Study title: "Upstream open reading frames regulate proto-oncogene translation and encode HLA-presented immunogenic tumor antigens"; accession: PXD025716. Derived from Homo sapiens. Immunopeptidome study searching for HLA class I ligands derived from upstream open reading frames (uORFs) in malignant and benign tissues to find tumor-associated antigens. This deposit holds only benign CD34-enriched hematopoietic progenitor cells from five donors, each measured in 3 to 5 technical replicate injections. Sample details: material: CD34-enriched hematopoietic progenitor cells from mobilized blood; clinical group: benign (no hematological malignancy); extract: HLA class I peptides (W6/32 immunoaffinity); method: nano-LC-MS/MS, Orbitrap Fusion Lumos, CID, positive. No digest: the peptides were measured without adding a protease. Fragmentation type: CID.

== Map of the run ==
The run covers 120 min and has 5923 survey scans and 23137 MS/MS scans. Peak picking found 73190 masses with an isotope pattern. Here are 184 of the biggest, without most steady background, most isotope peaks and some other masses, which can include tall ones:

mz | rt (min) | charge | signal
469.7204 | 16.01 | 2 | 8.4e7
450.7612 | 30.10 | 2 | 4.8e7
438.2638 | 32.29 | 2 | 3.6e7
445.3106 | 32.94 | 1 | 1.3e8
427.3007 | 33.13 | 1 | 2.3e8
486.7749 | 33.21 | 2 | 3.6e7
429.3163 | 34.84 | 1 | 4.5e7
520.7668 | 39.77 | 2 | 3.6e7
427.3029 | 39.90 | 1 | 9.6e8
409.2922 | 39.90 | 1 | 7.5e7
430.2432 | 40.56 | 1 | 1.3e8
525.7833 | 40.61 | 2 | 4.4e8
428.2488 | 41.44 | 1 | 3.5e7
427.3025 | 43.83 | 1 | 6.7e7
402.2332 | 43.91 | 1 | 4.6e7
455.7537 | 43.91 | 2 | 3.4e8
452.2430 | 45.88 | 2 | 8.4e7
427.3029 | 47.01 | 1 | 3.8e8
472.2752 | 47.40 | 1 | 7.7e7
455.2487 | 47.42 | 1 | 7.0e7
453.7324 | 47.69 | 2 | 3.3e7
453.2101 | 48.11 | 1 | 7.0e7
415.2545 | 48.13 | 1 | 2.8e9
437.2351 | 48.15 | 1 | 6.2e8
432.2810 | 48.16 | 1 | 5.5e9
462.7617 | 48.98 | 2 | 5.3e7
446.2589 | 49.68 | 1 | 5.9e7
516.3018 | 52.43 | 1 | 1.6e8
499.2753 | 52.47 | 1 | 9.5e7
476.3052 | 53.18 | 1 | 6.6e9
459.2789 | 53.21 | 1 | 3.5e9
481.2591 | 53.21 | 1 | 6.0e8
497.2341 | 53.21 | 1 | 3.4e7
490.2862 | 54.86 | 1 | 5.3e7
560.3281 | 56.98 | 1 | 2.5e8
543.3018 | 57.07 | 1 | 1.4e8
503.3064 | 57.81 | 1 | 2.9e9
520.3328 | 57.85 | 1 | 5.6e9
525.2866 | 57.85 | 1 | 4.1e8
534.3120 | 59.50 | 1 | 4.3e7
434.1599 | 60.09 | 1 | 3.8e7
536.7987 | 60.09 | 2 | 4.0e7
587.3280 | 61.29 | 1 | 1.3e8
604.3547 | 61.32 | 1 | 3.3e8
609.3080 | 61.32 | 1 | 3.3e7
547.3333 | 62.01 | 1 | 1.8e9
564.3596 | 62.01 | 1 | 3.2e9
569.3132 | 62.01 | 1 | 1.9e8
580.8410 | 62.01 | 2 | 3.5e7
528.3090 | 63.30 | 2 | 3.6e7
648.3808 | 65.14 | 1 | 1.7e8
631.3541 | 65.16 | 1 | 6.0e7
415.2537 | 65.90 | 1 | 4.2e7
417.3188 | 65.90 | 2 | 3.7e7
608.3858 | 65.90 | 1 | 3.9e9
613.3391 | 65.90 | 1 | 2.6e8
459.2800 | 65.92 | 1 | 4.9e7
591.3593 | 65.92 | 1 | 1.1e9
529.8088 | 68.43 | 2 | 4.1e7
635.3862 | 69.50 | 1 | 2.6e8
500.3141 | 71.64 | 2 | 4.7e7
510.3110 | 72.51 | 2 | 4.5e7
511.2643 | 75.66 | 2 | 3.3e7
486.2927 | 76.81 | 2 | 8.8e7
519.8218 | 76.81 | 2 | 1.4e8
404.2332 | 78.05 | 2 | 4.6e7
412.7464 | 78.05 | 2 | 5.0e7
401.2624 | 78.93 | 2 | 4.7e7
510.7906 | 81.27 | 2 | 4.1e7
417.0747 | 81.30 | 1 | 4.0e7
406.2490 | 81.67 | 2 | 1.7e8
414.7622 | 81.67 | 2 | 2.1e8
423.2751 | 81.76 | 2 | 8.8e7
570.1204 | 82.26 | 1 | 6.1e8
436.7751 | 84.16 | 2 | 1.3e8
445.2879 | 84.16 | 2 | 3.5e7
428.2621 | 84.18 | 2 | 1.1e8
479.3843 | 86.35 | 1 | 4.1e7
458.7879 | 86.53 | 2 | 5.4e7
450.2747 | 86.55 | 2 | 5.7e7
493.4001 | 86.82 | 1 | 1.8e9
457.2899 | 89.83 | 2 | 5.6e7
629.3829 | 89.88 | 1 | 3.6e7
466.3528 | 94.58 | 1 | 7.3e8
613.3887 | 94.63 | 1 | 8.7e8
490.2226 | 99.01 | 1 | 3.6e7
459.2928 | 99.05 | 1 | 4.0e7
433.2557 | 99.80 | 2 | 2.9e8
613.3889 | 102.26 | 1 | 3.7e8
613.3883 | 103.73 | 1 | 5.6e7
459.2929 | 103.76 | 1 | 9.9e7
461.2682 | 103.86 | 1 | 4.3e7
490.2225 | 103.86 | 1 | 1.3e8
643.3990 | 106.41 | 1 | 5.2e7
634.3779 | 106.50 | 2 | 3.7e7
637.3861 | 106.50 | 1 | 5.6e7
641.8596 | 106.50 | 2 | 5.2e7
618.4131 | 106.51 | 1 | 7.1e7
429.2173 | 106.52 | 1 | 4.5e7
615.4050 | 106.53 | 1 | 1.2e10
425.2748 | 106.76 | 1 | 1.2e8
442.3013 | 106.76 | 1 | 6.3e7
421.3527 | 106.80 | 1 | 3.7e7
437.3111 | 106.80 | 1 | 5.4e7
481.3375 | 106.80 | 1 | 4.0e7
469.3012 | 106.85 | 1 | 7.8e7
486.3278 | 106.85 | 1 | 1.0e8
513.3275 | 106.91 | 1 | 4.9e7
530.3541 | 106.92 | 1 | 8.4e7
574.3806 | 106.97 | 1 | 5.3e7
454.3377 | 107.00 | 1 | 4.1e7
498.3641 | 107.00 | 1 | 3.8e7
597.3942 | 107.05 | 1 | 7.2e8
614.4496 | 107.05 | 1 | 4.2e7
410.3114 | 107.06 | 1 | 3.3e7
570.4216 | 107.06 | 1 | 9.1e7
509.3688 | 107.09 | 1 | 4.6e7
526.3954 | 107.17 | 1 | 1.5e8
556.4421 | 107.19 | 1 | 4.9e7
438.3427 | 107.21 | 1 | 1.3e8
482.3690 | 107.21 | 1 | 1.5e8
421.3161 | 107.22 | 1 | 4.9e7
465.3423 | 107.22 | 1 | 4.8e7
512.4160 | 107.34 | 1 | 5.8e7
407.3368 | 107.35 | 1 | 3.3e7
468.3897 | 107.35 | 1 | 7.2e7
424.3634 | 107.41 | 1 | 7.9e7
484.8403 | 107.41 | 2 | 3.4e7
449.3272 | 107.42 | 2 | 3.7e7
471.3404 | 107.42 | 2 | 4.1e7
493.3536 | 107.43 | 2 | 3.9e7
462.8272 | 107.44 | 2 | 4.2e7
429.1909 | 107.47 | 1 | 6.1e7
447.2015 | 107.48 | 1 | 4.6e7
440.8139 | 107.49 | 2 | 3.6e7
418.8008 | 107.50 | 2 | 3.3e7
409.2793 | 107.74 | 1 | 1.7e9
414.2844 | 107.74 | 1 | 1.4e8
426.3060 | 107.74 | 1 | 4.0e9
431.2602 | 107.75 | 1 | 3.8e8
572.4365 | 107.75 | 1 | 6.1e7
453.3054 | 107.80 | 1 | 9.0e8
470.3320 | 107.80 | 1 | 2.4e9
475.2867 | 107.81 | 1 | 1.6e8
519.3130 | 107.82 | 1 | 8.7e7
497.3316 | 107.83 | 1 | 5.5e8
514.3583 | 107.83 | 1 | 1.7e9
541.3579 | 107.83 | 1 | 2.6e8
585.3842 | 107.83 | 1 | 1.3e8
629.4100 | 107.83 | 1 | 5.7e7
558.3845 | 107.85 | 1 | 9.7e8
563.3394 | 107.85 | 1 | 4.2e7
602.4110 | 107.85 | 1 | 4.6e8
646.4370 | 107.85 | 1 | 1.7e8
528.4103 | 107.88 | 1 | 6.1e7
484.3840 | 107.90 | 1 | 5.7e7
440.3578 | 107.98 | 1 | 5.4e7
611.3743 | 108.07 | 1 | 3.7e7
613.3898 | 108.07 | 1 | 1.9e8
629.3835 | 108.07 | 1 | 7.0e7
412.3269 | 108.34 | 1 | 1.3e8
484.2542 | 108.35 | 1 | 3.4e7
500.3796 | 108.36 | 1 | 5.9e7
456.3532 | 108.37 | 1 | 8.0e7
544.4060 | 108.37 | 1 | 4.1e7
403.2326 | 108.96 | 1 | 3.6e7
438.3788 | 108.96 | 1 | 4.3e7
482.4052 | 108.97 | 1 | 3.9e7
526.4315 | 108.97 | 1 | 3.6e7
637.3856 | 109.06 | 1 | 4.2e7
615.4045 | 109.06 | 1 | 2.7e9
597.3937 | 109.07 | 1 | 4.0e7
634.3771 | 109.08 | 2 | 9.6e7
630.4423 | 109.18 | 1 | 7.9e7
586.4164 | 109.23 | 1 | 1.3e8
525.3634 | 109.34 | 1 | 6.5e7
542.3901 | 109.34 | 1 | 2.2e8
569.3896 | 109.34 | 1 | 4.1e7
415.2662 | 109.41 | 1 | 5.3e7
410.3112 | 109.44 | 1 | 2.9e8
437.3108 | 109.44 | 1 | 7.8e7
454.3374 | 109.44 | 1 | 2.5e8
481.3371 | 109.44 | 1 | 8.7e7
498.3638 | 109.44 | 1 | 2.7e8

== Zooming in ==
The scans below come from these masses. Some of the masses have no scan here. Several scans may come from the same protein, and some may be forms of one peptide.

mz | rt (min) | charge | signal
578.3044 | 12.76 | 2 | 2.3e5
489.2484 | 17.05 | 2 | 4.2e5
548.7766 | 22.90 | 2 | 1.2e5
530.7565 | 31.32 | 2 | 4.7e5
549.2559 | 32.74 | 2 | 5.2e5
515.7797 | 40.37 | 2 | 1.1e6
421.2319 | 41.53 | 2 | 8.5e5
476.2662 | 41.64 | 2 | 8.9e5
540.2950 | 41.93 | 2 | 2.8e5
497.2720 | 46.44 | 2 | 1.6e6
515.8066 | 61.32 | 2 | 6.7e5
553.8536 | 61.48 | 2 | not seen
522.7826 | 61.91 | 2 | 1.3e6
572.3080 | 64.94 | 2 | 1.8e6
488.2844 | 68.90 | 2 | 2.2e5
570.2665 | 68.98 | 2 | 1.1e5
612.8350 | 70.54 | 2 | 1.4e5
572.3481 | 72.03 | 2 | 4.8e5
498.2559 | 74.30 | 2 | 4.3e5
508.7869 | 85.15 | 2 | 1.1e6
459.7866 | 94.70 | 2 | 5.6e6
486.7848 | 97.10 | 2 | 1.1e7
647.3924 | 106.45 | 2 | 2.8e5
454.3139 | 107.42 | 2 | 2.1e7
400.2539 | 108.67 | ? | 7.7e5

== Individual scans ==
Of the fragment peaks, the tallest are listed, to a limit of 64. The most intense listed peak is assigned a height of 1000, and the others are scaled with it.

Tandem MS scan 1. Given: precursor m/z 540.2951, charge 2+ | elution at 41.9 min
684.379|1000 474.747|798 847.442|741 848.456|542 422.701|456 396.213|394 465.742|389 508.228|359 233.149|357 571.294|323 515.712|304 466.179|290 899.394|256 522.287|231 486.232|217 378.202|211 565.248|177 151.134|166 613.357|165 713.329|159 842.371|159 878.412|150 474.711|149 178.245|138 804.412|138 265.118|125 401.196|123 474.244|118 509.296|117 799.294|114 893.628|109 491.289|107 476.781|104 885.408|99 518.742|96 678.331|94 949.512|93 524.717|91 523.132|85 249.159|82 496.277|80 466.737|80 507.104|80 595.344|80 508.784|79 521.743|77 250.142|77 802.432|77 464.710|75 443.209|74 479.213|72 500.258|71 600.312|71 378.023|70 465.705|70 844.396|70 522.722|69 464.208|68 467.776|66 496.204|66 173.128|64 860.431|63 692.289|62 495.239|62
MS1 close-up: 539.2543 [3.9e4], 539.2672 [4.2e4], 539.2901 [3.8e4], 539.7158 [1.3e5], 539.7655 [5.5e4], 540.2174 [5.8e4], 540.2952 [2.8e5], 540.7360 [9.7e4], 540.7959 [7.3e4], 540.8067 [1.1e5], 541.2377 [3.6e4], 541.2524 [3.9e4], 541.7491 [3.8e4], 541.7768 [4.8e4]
Peptide call: NRQTALYTL
ID confidence: 0.99
Peak identities:
mz,ion
233.149,y2
378.202,y3-18
396.213,y3
465.742,b8-18^2+
474.747,b8^2+
491.289,y4-18
500.258,b4
509.296,y4
571.294,b5
684.379,b6
847.442,b7
Probable second peptide in the scan: QPMEVQEGY (2+), giving y4 496.204, b6 713.329, b7 842.371, b8 899.394

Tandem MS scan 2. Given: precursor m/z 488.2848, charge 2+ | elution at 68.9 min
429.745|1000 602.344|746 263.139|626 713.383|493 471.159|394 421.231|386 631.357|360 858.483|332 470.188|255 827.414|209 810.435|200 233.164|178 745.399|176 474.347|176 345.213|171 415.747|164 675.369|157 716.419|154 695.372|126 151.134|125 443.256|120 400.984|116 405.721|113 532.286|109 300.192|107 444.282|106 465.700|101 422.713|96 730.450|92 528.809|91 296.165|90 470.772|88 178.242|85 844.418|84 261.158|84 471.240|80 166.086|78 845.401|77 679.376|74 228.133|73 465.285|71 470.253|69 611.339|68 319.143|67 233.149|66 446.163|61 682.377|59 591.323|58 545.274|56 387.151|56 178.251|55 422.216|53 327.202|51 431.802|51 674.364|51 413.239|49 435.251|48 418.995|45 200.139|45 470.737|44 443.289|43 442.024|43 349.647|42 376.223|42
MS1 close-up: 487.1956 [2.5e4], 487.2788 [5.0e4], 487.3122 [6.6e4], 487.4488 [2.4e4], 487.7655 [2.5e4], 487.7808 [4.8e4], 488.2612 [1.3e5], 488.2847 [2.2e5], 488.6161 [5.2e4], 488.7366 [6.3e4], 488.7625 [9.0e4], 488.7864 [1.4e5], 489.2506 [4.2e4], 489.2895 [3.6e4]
Peptide call: DRFLVNLV
ID confidence: 0.98
Peak identities:
mz,ion
327.202,y3-18
345.213,y3
421.231,b7-17^2+
429.745,b7^2+
444.282,y4
532.286,b4
631.357,b5
745.399,b6
858.483,b7

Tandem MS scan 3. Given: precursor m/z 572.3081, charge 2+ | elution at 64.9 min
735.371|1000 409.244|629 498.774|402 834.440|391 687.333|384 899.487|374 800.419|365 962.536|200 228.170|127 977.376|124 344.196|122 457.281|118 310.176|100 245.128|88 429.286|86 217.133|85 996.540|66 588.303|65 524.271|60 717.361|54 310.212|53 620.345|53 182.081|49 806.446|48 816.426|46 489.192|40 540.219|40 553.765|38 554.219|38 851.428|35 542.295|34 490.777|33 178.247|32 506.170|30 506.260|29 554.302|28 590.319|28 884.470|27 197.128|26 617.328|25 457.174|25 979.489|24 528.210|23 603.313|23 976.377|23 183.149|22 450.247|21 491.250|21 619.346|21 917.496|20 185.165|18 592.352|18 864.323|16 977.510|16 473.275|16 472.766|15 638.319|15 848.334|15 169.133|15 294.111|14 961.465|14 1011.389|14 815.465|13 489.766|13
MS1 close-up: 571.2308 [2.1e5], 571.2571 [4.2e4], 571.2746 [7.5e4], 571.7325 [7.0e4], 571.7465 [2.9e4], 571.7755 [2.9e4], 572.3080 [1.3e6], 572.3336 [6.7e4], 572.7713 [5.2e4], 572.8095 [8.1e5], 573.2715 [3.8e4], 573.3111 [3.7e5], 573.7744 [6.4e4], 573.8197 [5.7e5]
Peptide call: FPVIYDVKY
ID confidence: 0.99
Peak identities:
mz,ion
169.133,int PV-28
182.081,y1
197.128,int PV
217.133,a2
228.170,int VK
245.128,b2
310.176,y2
310.212,int PVI
344.196,b3
409.244,y3
429.286,a4
450.247,y7^2+
457.281,b4
472.766,b8-18^2+
473.275,int PVIY
489.766,y8-18^2+
491.250,int VIYD
498.774,y8^2+
506.260,y4-18
524.271,y4
588.303,int PVIYD
592.352,a5
620.345,b5
687.333,y5
717.361,b6-18
735.371,b6
800.419,y6
806.446,a7
816.426,b7-18
834.440,b7
899.487,y7
962.536,b8
996.540,y8

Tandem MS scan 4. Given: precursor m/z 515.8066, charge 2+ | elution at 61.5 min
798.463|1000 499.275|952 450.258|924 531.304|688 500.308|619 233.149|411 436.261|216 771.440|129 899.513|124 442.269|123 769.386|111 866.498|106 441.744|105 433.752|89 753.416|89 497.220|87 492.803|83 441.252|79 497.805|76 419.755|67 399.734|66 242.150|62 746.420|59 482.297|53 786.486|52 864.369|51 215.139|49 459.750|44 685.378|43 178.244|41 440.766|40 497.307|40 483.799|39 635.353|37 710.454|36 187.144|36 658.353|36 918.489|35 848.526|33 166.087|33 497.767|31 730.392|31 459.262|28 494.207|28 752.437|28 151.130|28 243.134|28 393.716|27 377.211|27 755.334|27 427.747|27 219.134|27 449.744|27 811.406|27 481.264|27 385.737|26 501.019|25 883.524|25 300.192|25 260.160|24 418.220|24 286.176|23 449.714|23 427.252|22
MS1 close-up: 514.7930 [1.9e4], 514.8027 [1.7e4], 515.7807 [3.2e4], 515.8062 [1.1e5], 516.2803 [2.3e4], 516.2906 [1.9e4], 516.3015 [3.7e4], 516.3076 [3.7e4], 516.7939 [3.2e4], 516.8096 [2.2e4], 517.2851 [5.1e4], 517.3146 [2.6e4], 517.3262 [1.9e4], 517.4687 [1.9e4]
Peptide call: FRNIPGITL
ID confidence: 0.99
Peak identities:
mz,ion
215.139,y2-18
233.149,y2
399.734,b7^2+
418.220,b3
441.252,b8-18^2+
441.744,b8-17^2+
442.269,y8^2+
450.258,b8^2+
482.297,y5-18
500.308,y5
531.304,b4
685.378,b6
798.463,b7
899.513,b8

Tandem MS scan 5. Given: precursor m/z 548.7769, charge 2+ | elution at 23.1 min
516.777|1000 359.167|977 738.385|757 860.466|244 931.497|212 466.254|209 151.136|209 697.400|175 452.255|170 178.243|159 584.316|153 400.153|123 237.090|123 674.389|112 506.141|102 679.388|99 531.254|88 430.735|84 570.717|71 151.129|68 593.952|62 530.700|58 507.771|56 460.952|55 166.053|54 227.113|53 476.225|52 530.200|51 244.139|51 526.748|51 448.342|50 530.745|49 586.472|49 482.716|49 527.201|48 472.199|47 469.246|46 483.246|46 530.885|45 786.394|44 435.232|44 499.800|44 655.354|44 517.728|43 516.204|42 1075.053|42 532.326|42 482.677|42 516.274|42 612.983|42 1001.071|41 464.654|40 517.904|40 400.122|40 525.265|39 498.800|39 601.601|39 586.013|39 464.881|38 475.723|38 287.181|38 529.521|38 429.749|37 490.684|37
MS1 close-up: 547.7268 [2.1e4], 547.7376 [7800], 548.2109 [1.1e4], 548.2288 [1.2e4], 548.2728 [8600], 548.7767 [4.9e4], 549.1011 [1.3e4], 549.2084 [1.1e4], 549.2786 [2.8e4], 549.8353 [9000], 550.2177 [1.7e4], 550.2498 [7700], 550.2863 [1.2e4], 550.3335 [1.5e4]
Peptide call: SRDPKLYAM[Oxidation]
ID confidence: 0.99
Peak identities:
mz,ion
166.053,y1
227.113,b2-17
237.090,y2
244.139,b2
359.167,b3
400.153,y3
430.735,b7^2+
466.254,b8^2+
516.777,precursor-64^2+
584.316,b5
674.389,y6-64
679.388,b6-18
697.400,b6
738.385,y6
860.466,b7
931.497,b8

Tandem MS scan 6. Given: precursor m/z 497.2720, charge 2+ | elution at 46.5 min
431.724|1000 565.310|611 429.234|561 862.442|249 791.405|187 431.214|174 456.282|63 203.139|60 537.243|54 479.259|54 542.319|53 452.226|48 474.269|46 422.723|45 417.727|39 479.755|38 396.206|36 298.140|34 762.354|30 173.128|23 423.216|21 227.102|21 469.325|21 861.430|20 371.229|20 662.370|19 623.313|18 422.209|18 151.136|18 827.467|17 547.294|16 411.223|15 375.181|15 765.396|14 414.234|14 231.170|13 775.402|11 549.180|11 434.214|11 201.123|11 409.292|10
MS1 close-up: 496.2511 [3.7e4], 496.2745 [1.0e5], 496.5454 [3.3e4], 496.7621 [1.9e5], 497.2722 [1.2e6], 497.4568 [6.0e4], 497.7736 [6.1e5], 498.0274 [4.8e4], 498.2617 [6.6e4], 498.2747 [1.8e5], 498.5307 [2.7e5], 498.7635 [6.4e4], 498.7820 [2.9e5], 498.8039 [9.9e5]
Peptide call: NHTVLPEAL
ID confidence: 0.99
Peak identities:
mz,ion
173.128,int TV-28
201.123,int TV
203.139,y2
227.102,int PE
298.140,int PEA
396.206,b7^2+
411.223,y4-18
422.723,b8-18^2+
423.216,b8-17^2+
429.234,y4
431.724,b8^2+
434.214,b4-18
452.226,b4
542.319,y5
547.294,b5-18
565.310,b5
791.405,b7
862.442,b8

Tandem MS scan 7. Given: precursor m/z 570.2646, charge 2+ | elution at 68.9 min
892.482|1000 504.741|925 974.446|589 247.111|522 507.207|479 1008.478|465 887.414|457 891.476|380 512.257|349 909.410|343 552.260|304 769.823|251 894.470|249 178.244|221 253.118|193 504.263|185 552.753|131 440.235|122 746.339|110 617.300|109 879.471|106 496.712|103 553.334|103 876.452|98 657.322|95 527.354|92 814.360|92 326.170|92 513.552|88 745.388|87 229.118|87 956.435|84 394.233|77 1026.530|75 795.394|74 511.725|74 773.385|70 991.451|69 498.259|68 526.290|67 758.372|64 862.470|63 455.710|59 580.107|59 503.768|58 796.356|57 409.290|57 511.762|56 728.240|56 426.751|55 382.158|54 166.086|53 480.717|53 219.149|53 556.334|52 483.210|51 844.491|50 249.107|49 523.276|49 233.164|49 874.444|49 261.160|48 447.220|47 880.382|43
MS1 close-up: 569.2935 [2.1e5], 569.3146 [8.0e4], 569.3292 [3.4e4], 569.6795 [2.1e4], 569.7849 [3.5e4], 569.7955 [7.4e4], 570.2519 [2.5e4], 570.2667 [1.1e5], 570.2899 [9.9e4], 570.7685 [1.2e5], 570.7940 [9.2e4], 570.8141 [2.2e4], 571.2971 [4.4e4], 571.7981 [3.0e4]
Peptide call: VPEPFSTESF
ID confidence: 0.99
Peak identities:
mz,ion
166.086,y1
253.118,y2
326.170,b3
382.158,y3
483.210,y4
657.322,b6
758.372,b7
796.356,y7-18
814.360,y7
887.414,b8
956.435,b9-18
974.446,b9
Probable second peptide in the scan: FLNNQEYVL (2+), giving b2 261.160, y3 394.233, y4 523.276, b5 617.300, b7 909.410, b8 1008.478

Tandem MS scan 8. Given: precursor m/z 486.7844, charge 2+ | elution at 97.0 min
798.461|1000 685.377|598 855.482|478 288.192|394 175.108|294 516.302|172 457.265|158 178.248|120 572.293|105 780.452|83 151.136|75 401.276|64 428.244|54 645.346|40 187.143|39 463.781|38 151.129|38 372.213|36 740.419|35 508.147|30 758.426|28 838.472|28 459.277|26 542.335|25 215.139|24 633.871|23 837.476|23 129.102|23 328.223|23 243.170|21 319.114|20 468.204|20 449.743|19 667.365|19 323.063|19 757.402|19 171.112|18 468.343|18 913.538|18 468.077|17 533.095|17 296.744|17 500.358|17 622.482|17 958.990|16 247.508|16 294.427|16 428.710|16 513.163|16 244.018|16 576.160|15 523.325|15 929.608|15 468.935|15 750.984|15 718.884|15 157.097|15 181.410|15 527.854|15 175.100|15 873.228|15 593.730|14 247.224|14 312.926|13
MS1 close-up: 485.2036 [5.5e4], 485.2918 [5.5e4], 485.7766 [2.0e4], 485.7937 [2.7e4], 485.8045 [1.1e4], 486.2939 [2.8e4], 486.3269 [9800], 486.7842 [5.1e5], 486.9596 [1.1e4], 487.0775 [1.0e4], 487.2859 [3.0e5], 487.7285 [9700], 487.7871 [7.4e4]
Peptide call: TLIEDILGV
ID confidence: 0.99
Peak identities:
mz,ion
157.097,y2-18
171.112,int LG
175.108,y2
187.143,a2
215.139,b2
288.192,y3
328.223,b3
401.276,y4
457.265,b4
516.302,y5
572.293,b5
645.346,y6
667.365,b6-18
685.377,b6
740.419,y7-18
758.426,y7
780.452,b7-18
798.461,b7
837.476,b8-18
855.482,b8

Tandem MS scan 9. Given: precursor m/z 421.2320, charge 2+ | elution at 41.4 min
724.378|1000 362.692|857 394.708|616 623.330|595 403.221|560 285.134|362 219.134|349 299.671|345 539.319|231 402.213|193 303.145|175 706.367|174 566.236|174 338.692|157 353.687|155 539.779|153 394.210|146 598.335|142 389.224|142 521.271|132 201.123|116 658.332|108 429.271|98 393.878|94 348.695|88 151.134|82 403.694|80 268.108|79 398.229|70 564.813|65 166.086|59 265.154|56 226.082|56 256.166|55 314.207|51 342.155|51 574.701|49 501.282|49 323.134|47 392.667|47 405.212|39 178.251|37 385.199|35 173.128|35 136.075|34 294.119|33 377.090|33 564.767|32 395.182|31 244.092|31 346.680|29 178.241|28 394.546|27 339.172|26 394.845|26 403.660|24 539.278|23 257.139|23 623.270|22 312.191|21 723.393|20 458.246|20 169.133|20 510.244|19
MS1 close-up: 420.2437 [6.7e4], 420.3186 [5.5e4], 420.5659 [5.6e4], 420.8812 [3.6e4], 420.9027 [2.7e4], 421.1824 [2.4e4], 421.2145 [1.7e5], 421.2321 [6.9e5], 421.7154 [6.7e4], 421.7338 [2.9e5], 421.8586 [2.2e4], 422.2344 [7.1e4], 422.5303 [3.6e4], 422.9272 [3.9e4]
Peptide call: FHGAPLTV
ID confidence: 0.99
Peak identities:
mz,ion
201.123,y2-18
219.134,y2
257.139,a2
285.134,b2
312.191,int PLT
314.207,y3-18
338.692,y7-18^2+
342.155,b3
353.687,b7-18^2+
362.692,b7^2+
395.182,b4-18
429.271,y4
510.244,b5
539.319,y6-18
623.330,b6
706.367,b7-18
724.378,b7

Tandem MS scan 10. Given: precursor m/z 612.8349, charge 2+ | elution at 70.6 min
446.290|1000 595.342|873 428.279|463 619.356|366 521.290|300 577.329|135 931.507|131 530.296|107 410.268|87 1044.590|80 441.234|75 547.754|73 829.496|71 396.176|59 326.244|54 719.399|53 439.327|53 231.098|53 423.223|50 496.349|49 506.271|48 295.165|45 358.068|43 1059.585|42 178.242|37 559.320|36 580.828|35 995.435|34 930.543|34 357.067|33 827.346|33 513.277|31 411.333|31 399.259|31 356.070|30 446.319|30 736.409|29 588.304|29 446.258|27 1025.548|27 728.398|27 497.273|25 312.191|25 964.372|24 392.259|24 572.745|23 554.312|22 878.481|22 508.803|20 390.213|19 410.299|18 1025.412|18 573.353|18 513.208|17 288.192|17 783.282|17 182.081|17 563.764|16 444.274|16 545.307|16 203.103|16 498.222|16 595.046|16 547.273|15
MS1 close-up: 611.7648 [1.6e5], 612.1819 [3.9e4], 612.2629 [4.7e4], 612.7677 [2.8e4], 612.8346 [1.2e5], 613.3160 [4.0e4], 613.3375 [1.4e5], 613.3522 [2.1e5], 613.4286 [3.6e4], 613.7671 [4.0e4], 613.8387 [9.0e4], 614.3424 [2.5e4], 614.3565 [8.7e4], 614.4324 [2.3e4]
Peptide call: HASPILPITEF
ID confidence: 0.99
Peak identities:
mz,ion
312.191,int PIT
396.176,y3
441.234,int PITE
506.271,b5
521.290,b10-18^2+
530.296,b10^2+
588.304,y5-18
619.356,b6
719.399,y6
829.496,b8
930.543,b9
1059.585,b10

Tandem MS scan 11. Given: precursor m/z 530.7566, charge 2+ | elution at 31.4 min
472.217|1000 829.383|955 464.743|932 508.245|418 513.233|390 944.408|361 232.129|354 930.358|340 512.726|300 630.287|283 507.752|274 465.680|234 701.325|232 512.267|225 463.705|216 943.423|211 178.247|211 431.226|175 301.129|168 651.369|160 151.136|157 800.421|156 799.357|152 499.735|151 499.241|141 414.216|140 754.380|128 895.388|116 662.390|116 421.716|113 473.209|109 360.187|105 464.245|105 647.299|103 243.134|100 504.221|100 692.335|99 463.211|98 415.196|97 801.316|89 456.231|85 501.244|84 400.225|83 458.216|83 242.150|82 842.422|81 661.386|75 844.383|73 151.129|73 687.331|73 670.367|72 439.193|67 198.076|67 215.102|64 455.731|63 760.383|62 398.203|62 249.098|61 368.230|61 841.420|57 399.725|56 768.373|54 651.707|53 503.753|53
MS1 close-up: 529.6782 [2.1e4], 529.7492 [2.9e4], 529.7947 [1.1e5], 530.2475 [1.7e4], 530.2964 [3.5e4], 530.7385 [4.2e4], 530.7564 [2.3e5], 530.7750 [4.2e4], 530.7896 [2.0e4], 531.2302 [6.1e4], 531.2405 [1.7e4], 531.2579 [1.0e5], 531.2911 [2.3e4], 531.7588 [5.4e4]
Peptide call: YHISEAQNV
ID confidence: 0.99
Peak identities:
mz,ion
215.102,y2-17
232.129,y2
301.129,b2
360.187,y3
414.216,b3
415.196,b7^2+
431.226,y4
463.211,b8-18^2+
463.705,b8-17^2+
472.217,b8^2+
501.244,b4
630.287,b5
647.299,y6
701.325,b6
760.383,y7
829.383,b7
943.423,b8

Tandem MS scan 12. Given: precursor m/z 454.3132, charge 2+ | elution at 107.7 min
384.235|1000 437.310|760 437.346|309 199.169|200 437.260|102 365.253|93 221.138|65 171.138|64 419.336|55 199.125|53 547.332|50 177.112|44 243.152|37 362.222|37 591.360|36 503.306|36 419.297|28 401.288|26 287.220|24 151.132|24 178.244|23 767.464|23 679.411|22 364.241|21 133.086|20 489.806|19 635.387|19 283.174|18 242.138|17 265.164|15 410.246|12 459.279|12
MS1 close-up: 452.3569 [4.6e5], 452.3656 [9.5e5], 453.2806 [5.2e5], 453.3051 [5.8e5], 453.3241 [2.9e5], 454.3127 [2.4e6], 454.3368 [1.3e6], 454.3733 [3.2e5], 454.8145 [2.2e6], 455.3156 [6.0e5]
Peptide call: none found

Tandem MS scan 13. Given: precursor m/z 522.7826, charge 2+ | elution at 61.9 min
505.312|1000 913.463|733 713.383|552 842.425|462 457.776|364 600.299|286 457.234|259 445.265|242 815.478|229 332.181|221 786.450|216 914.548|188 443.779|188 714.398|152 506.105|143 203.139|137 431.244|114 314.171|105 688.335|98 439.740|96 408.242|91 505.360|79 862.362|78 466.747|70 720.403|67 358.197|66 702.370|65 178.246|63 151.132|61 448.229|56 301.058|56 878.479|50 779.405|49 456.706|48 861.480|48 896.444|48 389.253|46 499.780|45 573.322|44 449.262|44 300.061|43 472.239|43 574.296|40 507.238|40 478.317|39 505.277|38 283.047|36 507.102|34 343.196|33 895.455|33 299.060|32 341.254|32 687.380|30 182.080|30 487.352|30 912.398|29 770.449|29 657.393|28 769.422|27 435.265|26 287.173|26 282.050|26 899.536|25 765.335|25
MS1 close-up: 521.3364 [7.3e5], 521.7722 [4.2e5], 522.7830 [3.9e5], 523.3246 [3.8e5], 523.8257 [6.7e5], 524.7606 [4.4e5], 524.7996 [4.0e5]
Peptide call: TLQEQIEAI
ID confidence: 0.99
Peak identities:
mz,ion
203.139,y2
314.171,y3-18
332.181,y3
343.196,b3
445.265,y4
472.239,b4
573.322,y5
600.299,b5
702.370,y6
713.383,b6
842.425,b7
895.455,b8-18
896.444,b8-17
913.463,b8
Probable second peptide in the scan: KLFQGQLVL (2+), giving b3 389.253, y6 657.393, b7 815.478, b8 914.548

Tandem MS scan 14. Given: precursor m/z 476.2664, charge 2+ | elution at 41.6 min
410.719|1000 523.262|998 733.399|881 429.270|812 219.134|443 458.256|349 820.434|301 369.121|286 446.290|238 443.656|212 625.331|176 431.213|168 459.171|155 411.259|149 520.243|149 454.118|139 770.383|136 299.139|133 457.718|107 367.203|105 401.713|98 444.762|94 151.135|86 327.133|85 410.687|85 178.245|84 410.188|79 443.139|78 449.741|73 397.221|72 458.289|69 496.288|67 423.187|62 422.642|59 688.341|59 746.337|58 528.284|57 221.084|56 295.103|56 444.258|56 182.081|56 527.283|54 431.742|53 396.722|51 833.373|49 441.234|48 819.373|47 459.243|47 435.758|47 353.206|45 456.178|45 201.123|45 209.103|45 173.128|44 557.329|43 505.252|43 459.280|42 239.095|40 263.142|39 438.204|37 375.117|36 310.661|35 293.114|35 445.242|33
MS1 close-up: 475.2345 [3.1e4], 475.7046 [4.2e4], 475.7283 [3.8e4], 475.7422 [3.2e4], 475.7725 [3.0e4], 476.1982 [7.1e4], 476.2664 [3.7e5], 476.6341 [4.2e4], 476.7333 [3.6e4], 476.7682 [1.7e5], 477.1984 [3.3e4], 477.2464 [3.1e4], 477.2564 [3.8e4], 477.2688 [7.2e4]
Peptide call: AHSVQPLSL
ID confidence: 0.99
Peak identities:
mz,ion
201.123,y2-18
209.103,b2
219.134,y2
310.661,b6^2+
367.203,b7^2+
401.713,b8-18^2+
410.719,b8^2+
411.259,y4-18
429.270,y4
431.742,y8-18^2+
505.252,b5-18
523.262,b5
557.329,y5
733.399,b7
820.434,b8
Probable second peptide in the scan: YYEVAGHL (2+), giving b2 327.133, y4 397.221, b3 456.178, y5 496.288, y6 625.331

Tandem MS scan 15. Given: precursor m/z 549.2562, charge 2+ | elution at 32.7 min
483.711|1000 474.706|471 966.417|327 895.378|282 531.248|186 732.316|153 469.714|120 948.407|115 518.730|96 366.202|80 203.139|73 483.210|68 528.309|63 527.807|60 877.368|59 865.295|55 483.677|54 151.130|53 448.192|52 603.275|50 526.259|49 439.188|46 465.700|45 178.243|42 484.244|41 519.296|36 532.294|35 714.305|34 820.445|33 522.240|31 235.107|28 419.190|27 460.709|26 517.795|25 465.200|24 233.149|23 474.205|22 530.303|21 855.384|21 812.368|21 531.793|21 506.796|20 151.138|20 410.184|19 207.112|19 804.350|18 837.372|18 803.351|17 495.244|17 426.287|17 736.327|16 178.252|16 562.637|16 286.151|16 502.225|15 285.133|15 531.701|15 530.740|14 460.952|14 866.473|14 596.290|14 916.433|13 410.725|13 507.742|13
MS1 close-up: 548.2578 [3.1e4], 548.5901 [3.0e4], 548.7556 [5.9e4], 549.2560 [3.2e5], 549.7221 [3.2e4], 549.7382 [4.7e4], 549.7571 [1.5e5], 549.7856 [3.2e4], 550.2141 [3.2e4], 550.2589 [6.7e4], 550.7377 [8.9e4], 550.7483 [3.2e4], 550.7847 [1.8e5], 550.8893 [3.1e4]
Peptide call: ERSETEYAL
ID confidence: 0.90
Peak identities:
mz,ion
203.139,y2
207.112,int YA-28
235.107,int YA
286.151,b2
366.202,y3
439.188,b7-18^2+
448.192,b7^2+
465.200,int TEYA
474.706,b8-18^2+
483.711,b8^2+
495.244,y4
502.225,b4
596.290,y5
603.275,b5
714.305,b6-18
732.316,b6
812.368,y7
877.368,b7-18
895.378,b7
948.407,b8-18
966.417,b8

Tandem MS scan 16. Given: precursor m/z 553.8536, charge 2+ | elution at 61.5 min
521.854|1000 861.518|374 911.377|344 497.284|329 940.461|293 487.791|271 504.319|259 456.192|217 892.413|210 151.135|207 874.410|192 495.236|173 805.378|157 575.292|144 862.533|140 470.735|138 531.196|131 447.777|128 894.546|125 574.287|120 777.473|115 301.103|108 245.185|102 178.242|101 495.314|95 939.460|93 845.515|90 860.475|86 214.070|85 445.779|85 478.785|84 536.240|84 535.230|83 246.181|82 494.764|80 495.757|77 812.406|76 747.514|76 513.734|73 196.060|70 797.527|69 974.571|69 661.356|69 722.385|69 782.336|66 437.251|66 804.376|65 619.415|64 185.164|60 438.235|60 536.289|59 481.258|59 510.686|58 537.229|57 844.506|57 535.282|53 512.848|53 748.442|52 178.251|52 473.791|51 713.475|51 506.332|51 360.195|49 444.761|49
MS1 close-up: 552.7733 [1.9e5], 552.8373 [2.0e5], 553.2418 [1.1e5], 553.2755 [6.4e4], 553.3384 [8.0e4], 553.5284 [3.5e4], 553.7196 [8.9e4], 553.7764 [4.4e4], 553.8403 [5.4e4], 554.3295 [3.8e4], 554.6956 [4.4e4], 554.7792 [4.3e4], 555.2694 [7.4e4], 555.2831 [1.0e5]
Peptide call: VLM[Oxidation]KLFIKV
ID confidence: 0.99
Peak identities:
mz,ion
185.164,a2
246.181,y2
360.195,b3
447.777,y7^2+
495.314,b8^2+
504.319,y8^2+
506.332,y4
521.854,precursor-64^2+
619.415,y5
747.514,y6
748.442,b6
797.527,b7-64
844.506,b7-17
861.518,b7
894.546,y7

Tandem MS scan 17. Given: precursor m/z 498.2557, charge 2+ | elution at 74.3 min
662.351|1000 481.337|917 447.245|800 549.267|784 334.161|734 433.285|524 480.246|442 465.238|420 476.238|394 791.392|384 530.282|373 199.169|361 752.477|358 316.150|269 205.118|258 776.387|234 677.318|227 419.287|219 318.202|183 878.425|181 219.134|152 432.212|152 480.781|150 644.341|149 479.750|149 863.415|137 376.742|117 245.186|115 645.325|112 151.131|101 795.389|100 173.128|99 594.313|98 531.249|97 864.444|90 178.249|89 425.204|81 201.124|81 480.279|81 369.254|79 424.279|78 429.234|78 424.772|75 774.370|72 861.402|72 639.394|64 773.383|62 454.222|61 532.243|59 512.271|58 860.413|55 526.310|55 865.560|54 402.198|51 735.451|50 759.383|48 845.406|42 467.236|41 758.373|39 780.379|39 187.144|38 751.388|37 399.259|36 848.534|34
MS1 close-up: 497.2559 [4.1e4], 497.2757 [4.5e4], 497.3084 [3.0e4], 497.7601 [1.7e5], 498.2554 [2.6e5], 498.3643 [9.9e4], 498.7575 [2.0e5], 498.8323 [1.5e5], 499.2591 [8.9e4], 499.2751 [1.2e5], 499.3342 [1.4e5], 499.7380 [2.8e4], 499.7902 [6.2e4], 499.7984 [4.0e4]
Peptide call: SLSNFIESV
ID confidence: 0.99
Peak identities:
mz,ion
173.128,a2
201.124,b2
205.118,y2
316.150,y3-18
334.161,y3
402.198,b4
429.234,y4-18
447.245,y4
532.243,b5-17
549.267,b5
594.313,y5
644.341,b6-18
645.325,b6-17
662.351,b6
773.383,b7-18
774.370,b7-17
791.392,b7
795.389,y7
860.413,b8-18
861.402,b8-17
878.425,b8
Probable second peptide in the scan: TLSDIM[Oxidation]VSL (2+), giving y2 219.134, y3 318.202, y4 465.238, b5 530.282, b6 677.318, b7 776.387, y7 780.379, b8 863.415

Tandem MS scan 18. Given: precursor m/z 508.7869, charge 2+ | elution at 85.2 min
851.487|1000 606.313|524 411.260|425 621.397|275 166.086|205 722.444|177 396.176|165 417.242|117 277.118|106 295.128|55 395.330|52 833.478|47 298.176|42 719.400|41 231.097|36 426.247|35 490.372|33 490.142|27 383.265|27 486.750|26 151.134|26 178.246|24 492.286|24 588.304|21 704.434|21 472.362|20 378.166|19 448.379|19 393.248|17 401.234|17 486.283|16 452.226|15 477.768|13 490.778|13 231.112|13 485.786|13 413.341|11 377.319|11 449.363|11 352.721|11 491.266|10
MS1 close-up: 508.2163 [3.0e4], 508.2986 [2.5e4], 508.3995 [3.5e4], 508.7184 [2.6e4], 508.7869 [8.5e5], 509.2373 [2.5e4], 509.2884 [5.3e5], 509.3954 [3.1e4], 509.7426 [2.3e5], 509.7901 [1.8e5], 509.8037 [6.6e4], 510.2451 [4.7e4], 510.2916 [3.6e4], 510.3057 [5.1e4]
Against scan 10, this peptide measures about 208.10 Da lighter. Shared peaks include scan 10's y3 and y6. Shifted by that mass: that scan's b5 to 298.176 (b3 here), b6 to 411.260 (b4 here), b8 to 621.397 (b6 here), b9 to 722.444 (b7 here), b10 to 851.487 (b8 here).
Peptide call: SPILPITEF
ID confidence: 0.99
Peak identities:
mz,ion
166.086,y1
231.097,int TE
277.118,y2-18
295.128,y2
298.176,b3
378.166,y3-18
383.265,a4
393.248,b4-18
396.176,y3
411.260,b4
588.304,y5-18
606.313,y5
621.397,b6
704.434,b7-18
719.400,y6
722.444,b7
833.478,b8-18
851.487,b8

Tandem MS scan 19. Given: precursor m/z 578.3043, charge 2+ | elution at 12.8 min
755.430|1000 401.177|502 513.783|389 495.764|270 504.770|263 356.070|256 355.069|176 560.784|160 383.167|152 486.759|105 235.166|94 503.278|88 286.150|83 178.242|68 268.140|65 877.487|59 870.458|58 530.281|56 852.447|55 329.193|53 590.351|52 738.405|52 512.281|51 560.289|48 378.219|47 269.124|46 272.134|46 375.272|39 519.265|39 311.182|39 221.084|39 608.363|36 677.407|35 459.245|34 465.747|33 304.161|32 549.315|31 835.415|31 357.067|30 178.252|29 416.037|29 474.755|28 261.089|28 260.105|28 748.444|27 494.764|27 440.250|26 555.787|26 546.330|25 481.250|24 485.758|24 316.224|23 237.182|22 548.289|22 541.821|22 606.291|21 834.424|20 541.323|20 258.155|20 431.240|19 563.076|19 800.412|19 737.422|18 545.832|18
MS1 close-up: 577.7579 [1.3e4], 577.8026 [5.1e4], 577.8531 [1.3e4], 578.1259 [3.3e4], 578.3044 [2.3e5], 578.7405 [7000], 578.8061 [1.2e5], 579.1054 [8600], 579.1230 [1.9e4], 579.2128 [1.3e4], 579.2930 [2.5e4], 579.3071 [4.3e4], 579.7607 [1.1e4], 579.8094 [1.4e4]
Peptide call: ERDPKAHRF
ID confidence: 0.99
Peak identities:
mz,ion
258.155,a2
268.140,b2-18
269.124,b2-17
272.134,int RD
286.150,b2
378.219,y6^2+
383.167,b3-18
401.177,b3
459.245,y3
486.759,b8-18^2+
495.764,b8^2+
513.783,y8^2+
530.281,y4
590.351,int PKAHR
738.405,y6-17
755.430,y6
834.424,b7
852.447,y7-18
870.458,y7

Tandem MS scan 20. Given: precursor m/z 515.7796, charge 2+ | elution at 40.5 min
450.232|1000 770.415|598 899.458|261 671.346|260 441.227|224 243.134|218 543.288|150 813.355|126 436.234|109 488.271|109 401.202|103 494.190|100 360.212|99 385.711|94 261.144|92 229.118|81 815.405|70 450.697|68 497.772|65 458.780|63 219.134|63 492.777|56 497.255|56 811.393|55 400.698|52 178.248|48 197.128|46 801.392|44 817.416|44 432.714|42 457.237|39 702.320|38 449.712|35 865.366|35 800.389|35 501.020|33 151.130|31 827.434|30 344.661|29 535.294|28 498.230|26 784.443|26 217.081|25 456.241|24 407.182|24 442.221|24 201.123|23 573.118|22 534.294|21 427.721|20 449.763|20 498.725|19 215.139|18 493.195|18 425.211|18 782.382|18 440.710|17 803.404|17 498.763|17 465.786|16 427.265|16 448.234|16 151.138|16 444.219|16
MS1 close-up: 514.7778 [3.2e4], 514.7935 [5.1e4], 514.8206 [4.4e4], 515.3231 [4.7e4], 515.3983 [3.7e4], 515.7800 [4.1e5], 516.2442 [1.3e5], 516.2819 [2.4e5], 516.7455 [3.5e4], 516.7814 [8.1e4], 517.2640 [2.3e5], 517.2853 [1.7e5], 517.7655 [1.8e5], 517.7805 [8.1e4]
Peptide call: ARDTVQVEL
ID confidence: 0.90
Next best: AVRESQVEL (0.10)
Different peptides fit this precursor.
Peak identities (top candidate):
mz,ion
201.123,int TV
217.081,int DT
229.118,int VE
243.134,y2-18
261.144,y2
360.212,y3
385.711,b7^2+
441.227,b8-18^2+
444.219,b4
450.232,b8^2+
456.241,int VQVE
488.271,y4
543.288,b5
671.346,b6
770.415,b7
899.458,b8

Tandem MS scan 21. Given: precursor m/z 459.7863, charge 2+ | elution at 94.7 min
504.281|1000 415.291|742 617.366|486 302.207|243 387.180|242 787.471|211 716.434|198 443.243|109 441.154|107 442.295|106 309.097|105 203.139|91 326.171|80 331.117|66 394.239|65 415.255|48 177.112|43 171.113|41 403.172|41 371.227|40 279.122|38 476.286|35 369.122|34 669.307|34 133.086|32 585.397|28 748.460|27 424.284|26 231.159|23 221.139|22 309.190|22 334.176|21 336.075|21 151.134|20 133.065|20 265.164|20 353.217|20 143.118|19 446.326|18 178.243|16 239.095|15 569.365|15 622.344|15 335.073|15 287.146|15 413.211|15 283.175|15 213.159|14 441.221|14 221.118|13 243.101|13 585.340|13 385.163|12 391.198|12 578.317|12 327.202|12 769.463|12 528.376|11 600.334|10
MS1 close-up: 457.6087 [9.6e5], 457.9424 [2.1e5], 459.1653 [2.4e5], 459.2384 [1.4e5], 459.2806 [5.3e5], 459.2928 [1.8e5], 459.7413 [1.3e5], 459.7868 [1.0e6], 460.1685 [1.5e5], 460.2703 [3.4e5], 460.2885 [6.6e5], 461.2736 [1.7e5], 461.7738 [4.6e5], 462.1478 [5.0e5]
Peptide call: GLYGLIVAL
ID confidence: 0.99
Peak identities:
mz,ion
143.118,a2
171.113,b2
203.139,y2
213.159,int IV
302.207,y3
334.176,b3
391.198,b4
415.291,y4
476.286,a5
504.281,b5
528.376,y5
585.397,y6
617.366,b6
716.434,b7
748.460,y7
769.463,b8-18
787.471,b8

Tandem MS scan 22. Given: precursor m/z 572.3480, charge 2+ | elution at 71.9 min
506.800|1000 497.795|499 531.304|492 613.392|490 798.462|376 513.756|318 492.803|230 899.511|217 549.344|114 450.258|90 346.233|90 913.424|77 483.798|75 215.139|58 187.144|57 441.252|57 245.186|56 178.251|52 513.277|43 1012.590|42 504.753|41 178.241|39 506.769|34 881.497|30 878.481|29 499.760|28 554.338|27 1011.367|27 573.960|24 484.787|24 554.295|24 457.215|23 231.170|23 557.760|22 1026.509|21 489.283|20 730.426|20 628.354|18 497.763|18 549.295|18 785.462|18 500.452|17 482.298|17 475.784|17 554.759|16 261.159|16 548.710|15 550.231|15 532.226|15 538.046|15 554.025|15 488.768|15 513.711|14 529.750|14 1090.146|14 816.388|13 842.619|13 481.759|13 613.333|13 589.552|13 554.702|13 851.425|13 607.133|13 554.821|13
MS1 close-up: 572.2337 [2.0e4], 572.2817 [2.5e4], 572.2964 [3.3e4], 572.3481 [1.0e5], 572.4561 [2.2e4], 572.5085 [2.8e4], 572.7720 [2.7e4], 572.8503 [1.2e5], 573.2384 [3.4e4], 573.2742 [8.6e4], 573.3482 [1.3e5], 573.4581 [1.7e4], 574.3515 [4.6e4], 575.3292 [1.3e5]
Compared with scan 4, this peptide measures about 113.08 Da heavier. The peaks in common include that scan's b4, b7, b8 and b8^2+. Shifted by that mass: scan 4's y2 to 346.233 (y3 here), y5 to 613.392 (y6 here).
Peptide call: FRNIPGITLL
ID confidence: 0.99
Peak identities:
mz,ion
187.144,int IT-28
215.139,int IT
245.186,y2
346.233,y3
441.252,b8-18^2+
450.258,b8^2+
482.298,int PGITL
497.795,b9-18^2+
506.800,b9^2+
531.304,b4
613.392,y6
628.354,b5
798.462,b7
881.497,b8-18
899.511,b8
1012.590,b9

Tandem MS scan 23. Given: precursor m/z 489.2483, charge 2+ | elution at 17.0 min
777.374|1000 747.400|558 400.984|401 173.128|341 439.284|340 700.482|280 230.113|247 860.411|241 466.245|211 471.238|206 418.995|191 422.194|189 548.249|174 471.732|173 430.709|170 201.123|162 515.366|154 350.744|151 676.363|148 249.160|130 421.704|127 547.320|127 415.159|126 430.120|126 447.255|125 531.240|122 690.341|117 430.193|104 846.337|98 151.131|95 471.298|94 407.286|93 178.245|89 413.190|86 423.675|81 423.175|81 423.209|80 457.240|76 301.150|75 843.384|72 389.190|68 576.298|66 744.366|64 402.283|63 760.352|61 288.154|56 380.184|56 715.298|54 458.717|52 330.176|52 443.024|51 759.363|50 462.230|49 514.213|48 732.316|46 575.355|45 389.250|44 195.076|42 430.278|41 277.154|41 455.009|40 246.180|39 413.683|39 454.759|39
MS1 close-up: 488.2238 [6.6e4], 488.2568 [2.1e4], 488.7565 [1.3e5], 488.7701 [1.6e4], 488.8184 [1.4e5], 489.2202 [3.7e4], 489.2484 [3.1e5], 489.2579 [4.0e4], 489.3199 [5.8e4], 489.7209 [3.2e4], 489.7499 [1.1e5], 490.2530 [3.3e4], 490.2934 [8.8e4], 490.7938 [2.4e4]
Peptide call: SLSNESNKV
ID confidence: 0.99
Peak identities:
mz,ion
173.128,a2
201.123,b2
246.180,y2
288.154,b3
330.176,int SNK
380.184,y7-18^2+
389.190,y7^2+
421.704,b8-18^2+
422.194,b8-17^2+
430.709,b8^2+
447.255,y4
514.213,b5-17
531.240,b5
576.298,y5
690.341,y6
732.316,b7
759.363,y7-18
760.352,y7-17
777.374,y7
843.384,b8-17
860.411,b8
Probable second peptide in the scan: YLGKIKRV (2+), giving b2 277.154, y3 402.283, y4 515.366, b5 575.355, y6 700.482

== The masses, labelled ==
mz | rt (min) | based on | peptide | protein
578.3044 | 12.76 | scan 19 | ERDPKAHRF | RANBP2 (or a close relative)
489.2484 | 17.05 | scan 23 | SLSNESNKV | PYGL
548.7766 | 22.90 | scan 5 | SRDPKLYAM[Oxidation] | PIK3CG
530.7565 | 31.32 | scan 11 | YHISEAQNV | MYB
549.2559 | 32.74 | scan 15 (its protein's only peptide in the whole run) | ERSETEYAL | GCSAML (rests on one peptide)
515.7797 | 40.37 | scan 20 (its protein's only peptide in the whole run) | ARDTVQVEL | SNX8 (rests on one peptide)
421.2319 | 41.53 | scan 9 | FHGAPLTV | RANBP2 (or a close relative)
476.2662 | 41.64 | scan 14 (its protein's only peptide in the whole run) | AHSVQPLSL | DNASE1L1 (rests on one peptide)
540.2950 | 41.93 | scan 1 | NRQTALYTL | HEATR1
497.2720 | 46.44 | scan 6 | NHTVLPEAL | PYGL (or a close relative)
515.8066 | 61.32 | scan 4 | FRNIPGITL | RPL4
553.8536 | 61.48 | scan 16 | VLM[Oxidation]KLFIKV | HEATR1
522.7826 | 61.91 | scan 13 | TLQEQIEAI | SF3A1
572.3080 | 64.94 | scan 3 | FPVIYDVKY | CNOT7
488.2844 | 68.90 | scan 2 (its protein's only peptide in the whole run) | DRFLVNLV | AFM (rests on one peptide)
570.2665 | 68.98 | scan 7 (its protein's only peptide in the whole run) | VPEPFSTESF | ALG13 (rests on one peptide)
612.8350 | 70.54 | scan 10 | HASPILPITEF | TMPO
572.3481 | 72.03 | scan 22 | FRNIPGITLL | RPL4
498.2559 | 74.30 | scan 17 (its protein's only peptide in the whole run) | SLSNFIESV | RBM12B (rests on one peptide)
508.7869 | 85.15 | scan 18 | SPILPITEF | TMPO
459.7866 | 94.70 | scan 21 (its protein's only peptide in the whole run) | GLYGLIVAL | ATP6V0C (rests on one peptide)
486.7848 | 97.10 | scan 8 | TLIEDILGV | TRPC4AP
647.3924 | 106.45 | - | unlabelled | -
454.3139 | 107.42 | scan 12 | probably a PEG-type polymer or detergent, one of a series 44.026 Da apart in neutral mass | -
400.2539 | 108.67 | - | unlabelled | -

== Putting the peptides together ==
- Scans 1 and 16: 2 peptides of HEAT repeat-containing protein 1 (HEATR1, Q9H583). These scans cover residues 847-855 and 1666-1674 of its 2144 residues.
- Scans 4 and 22: 2 peptides of Large ribosomal subunit protein uL4 (RPL4, P36578). These scans cover residues 221-230 of its 427 residues.
- Scans 6 and 23: 2 peptides of Glycogen phosphorylase, liver form (PYGL, P06737). These scans cover residues 377-385 and 836-844 of its 847 residues. 1 of the peptides could also come from a close relative.
- Scans 9 and 19: 2 peptides of E3 SUMO-protein ligase RanBP2 (RANBP2, P49792). These scans cover residues 57-65 and 861-868 of its 3224 residues. Each could also come from a close relative.
- Scans 10 and 18: 2 peptides of Lamina-associated polypeptide 2, isoforms beta/gamma (TMPO, P42167). These scans cover residues 304-314 of its 454 residues.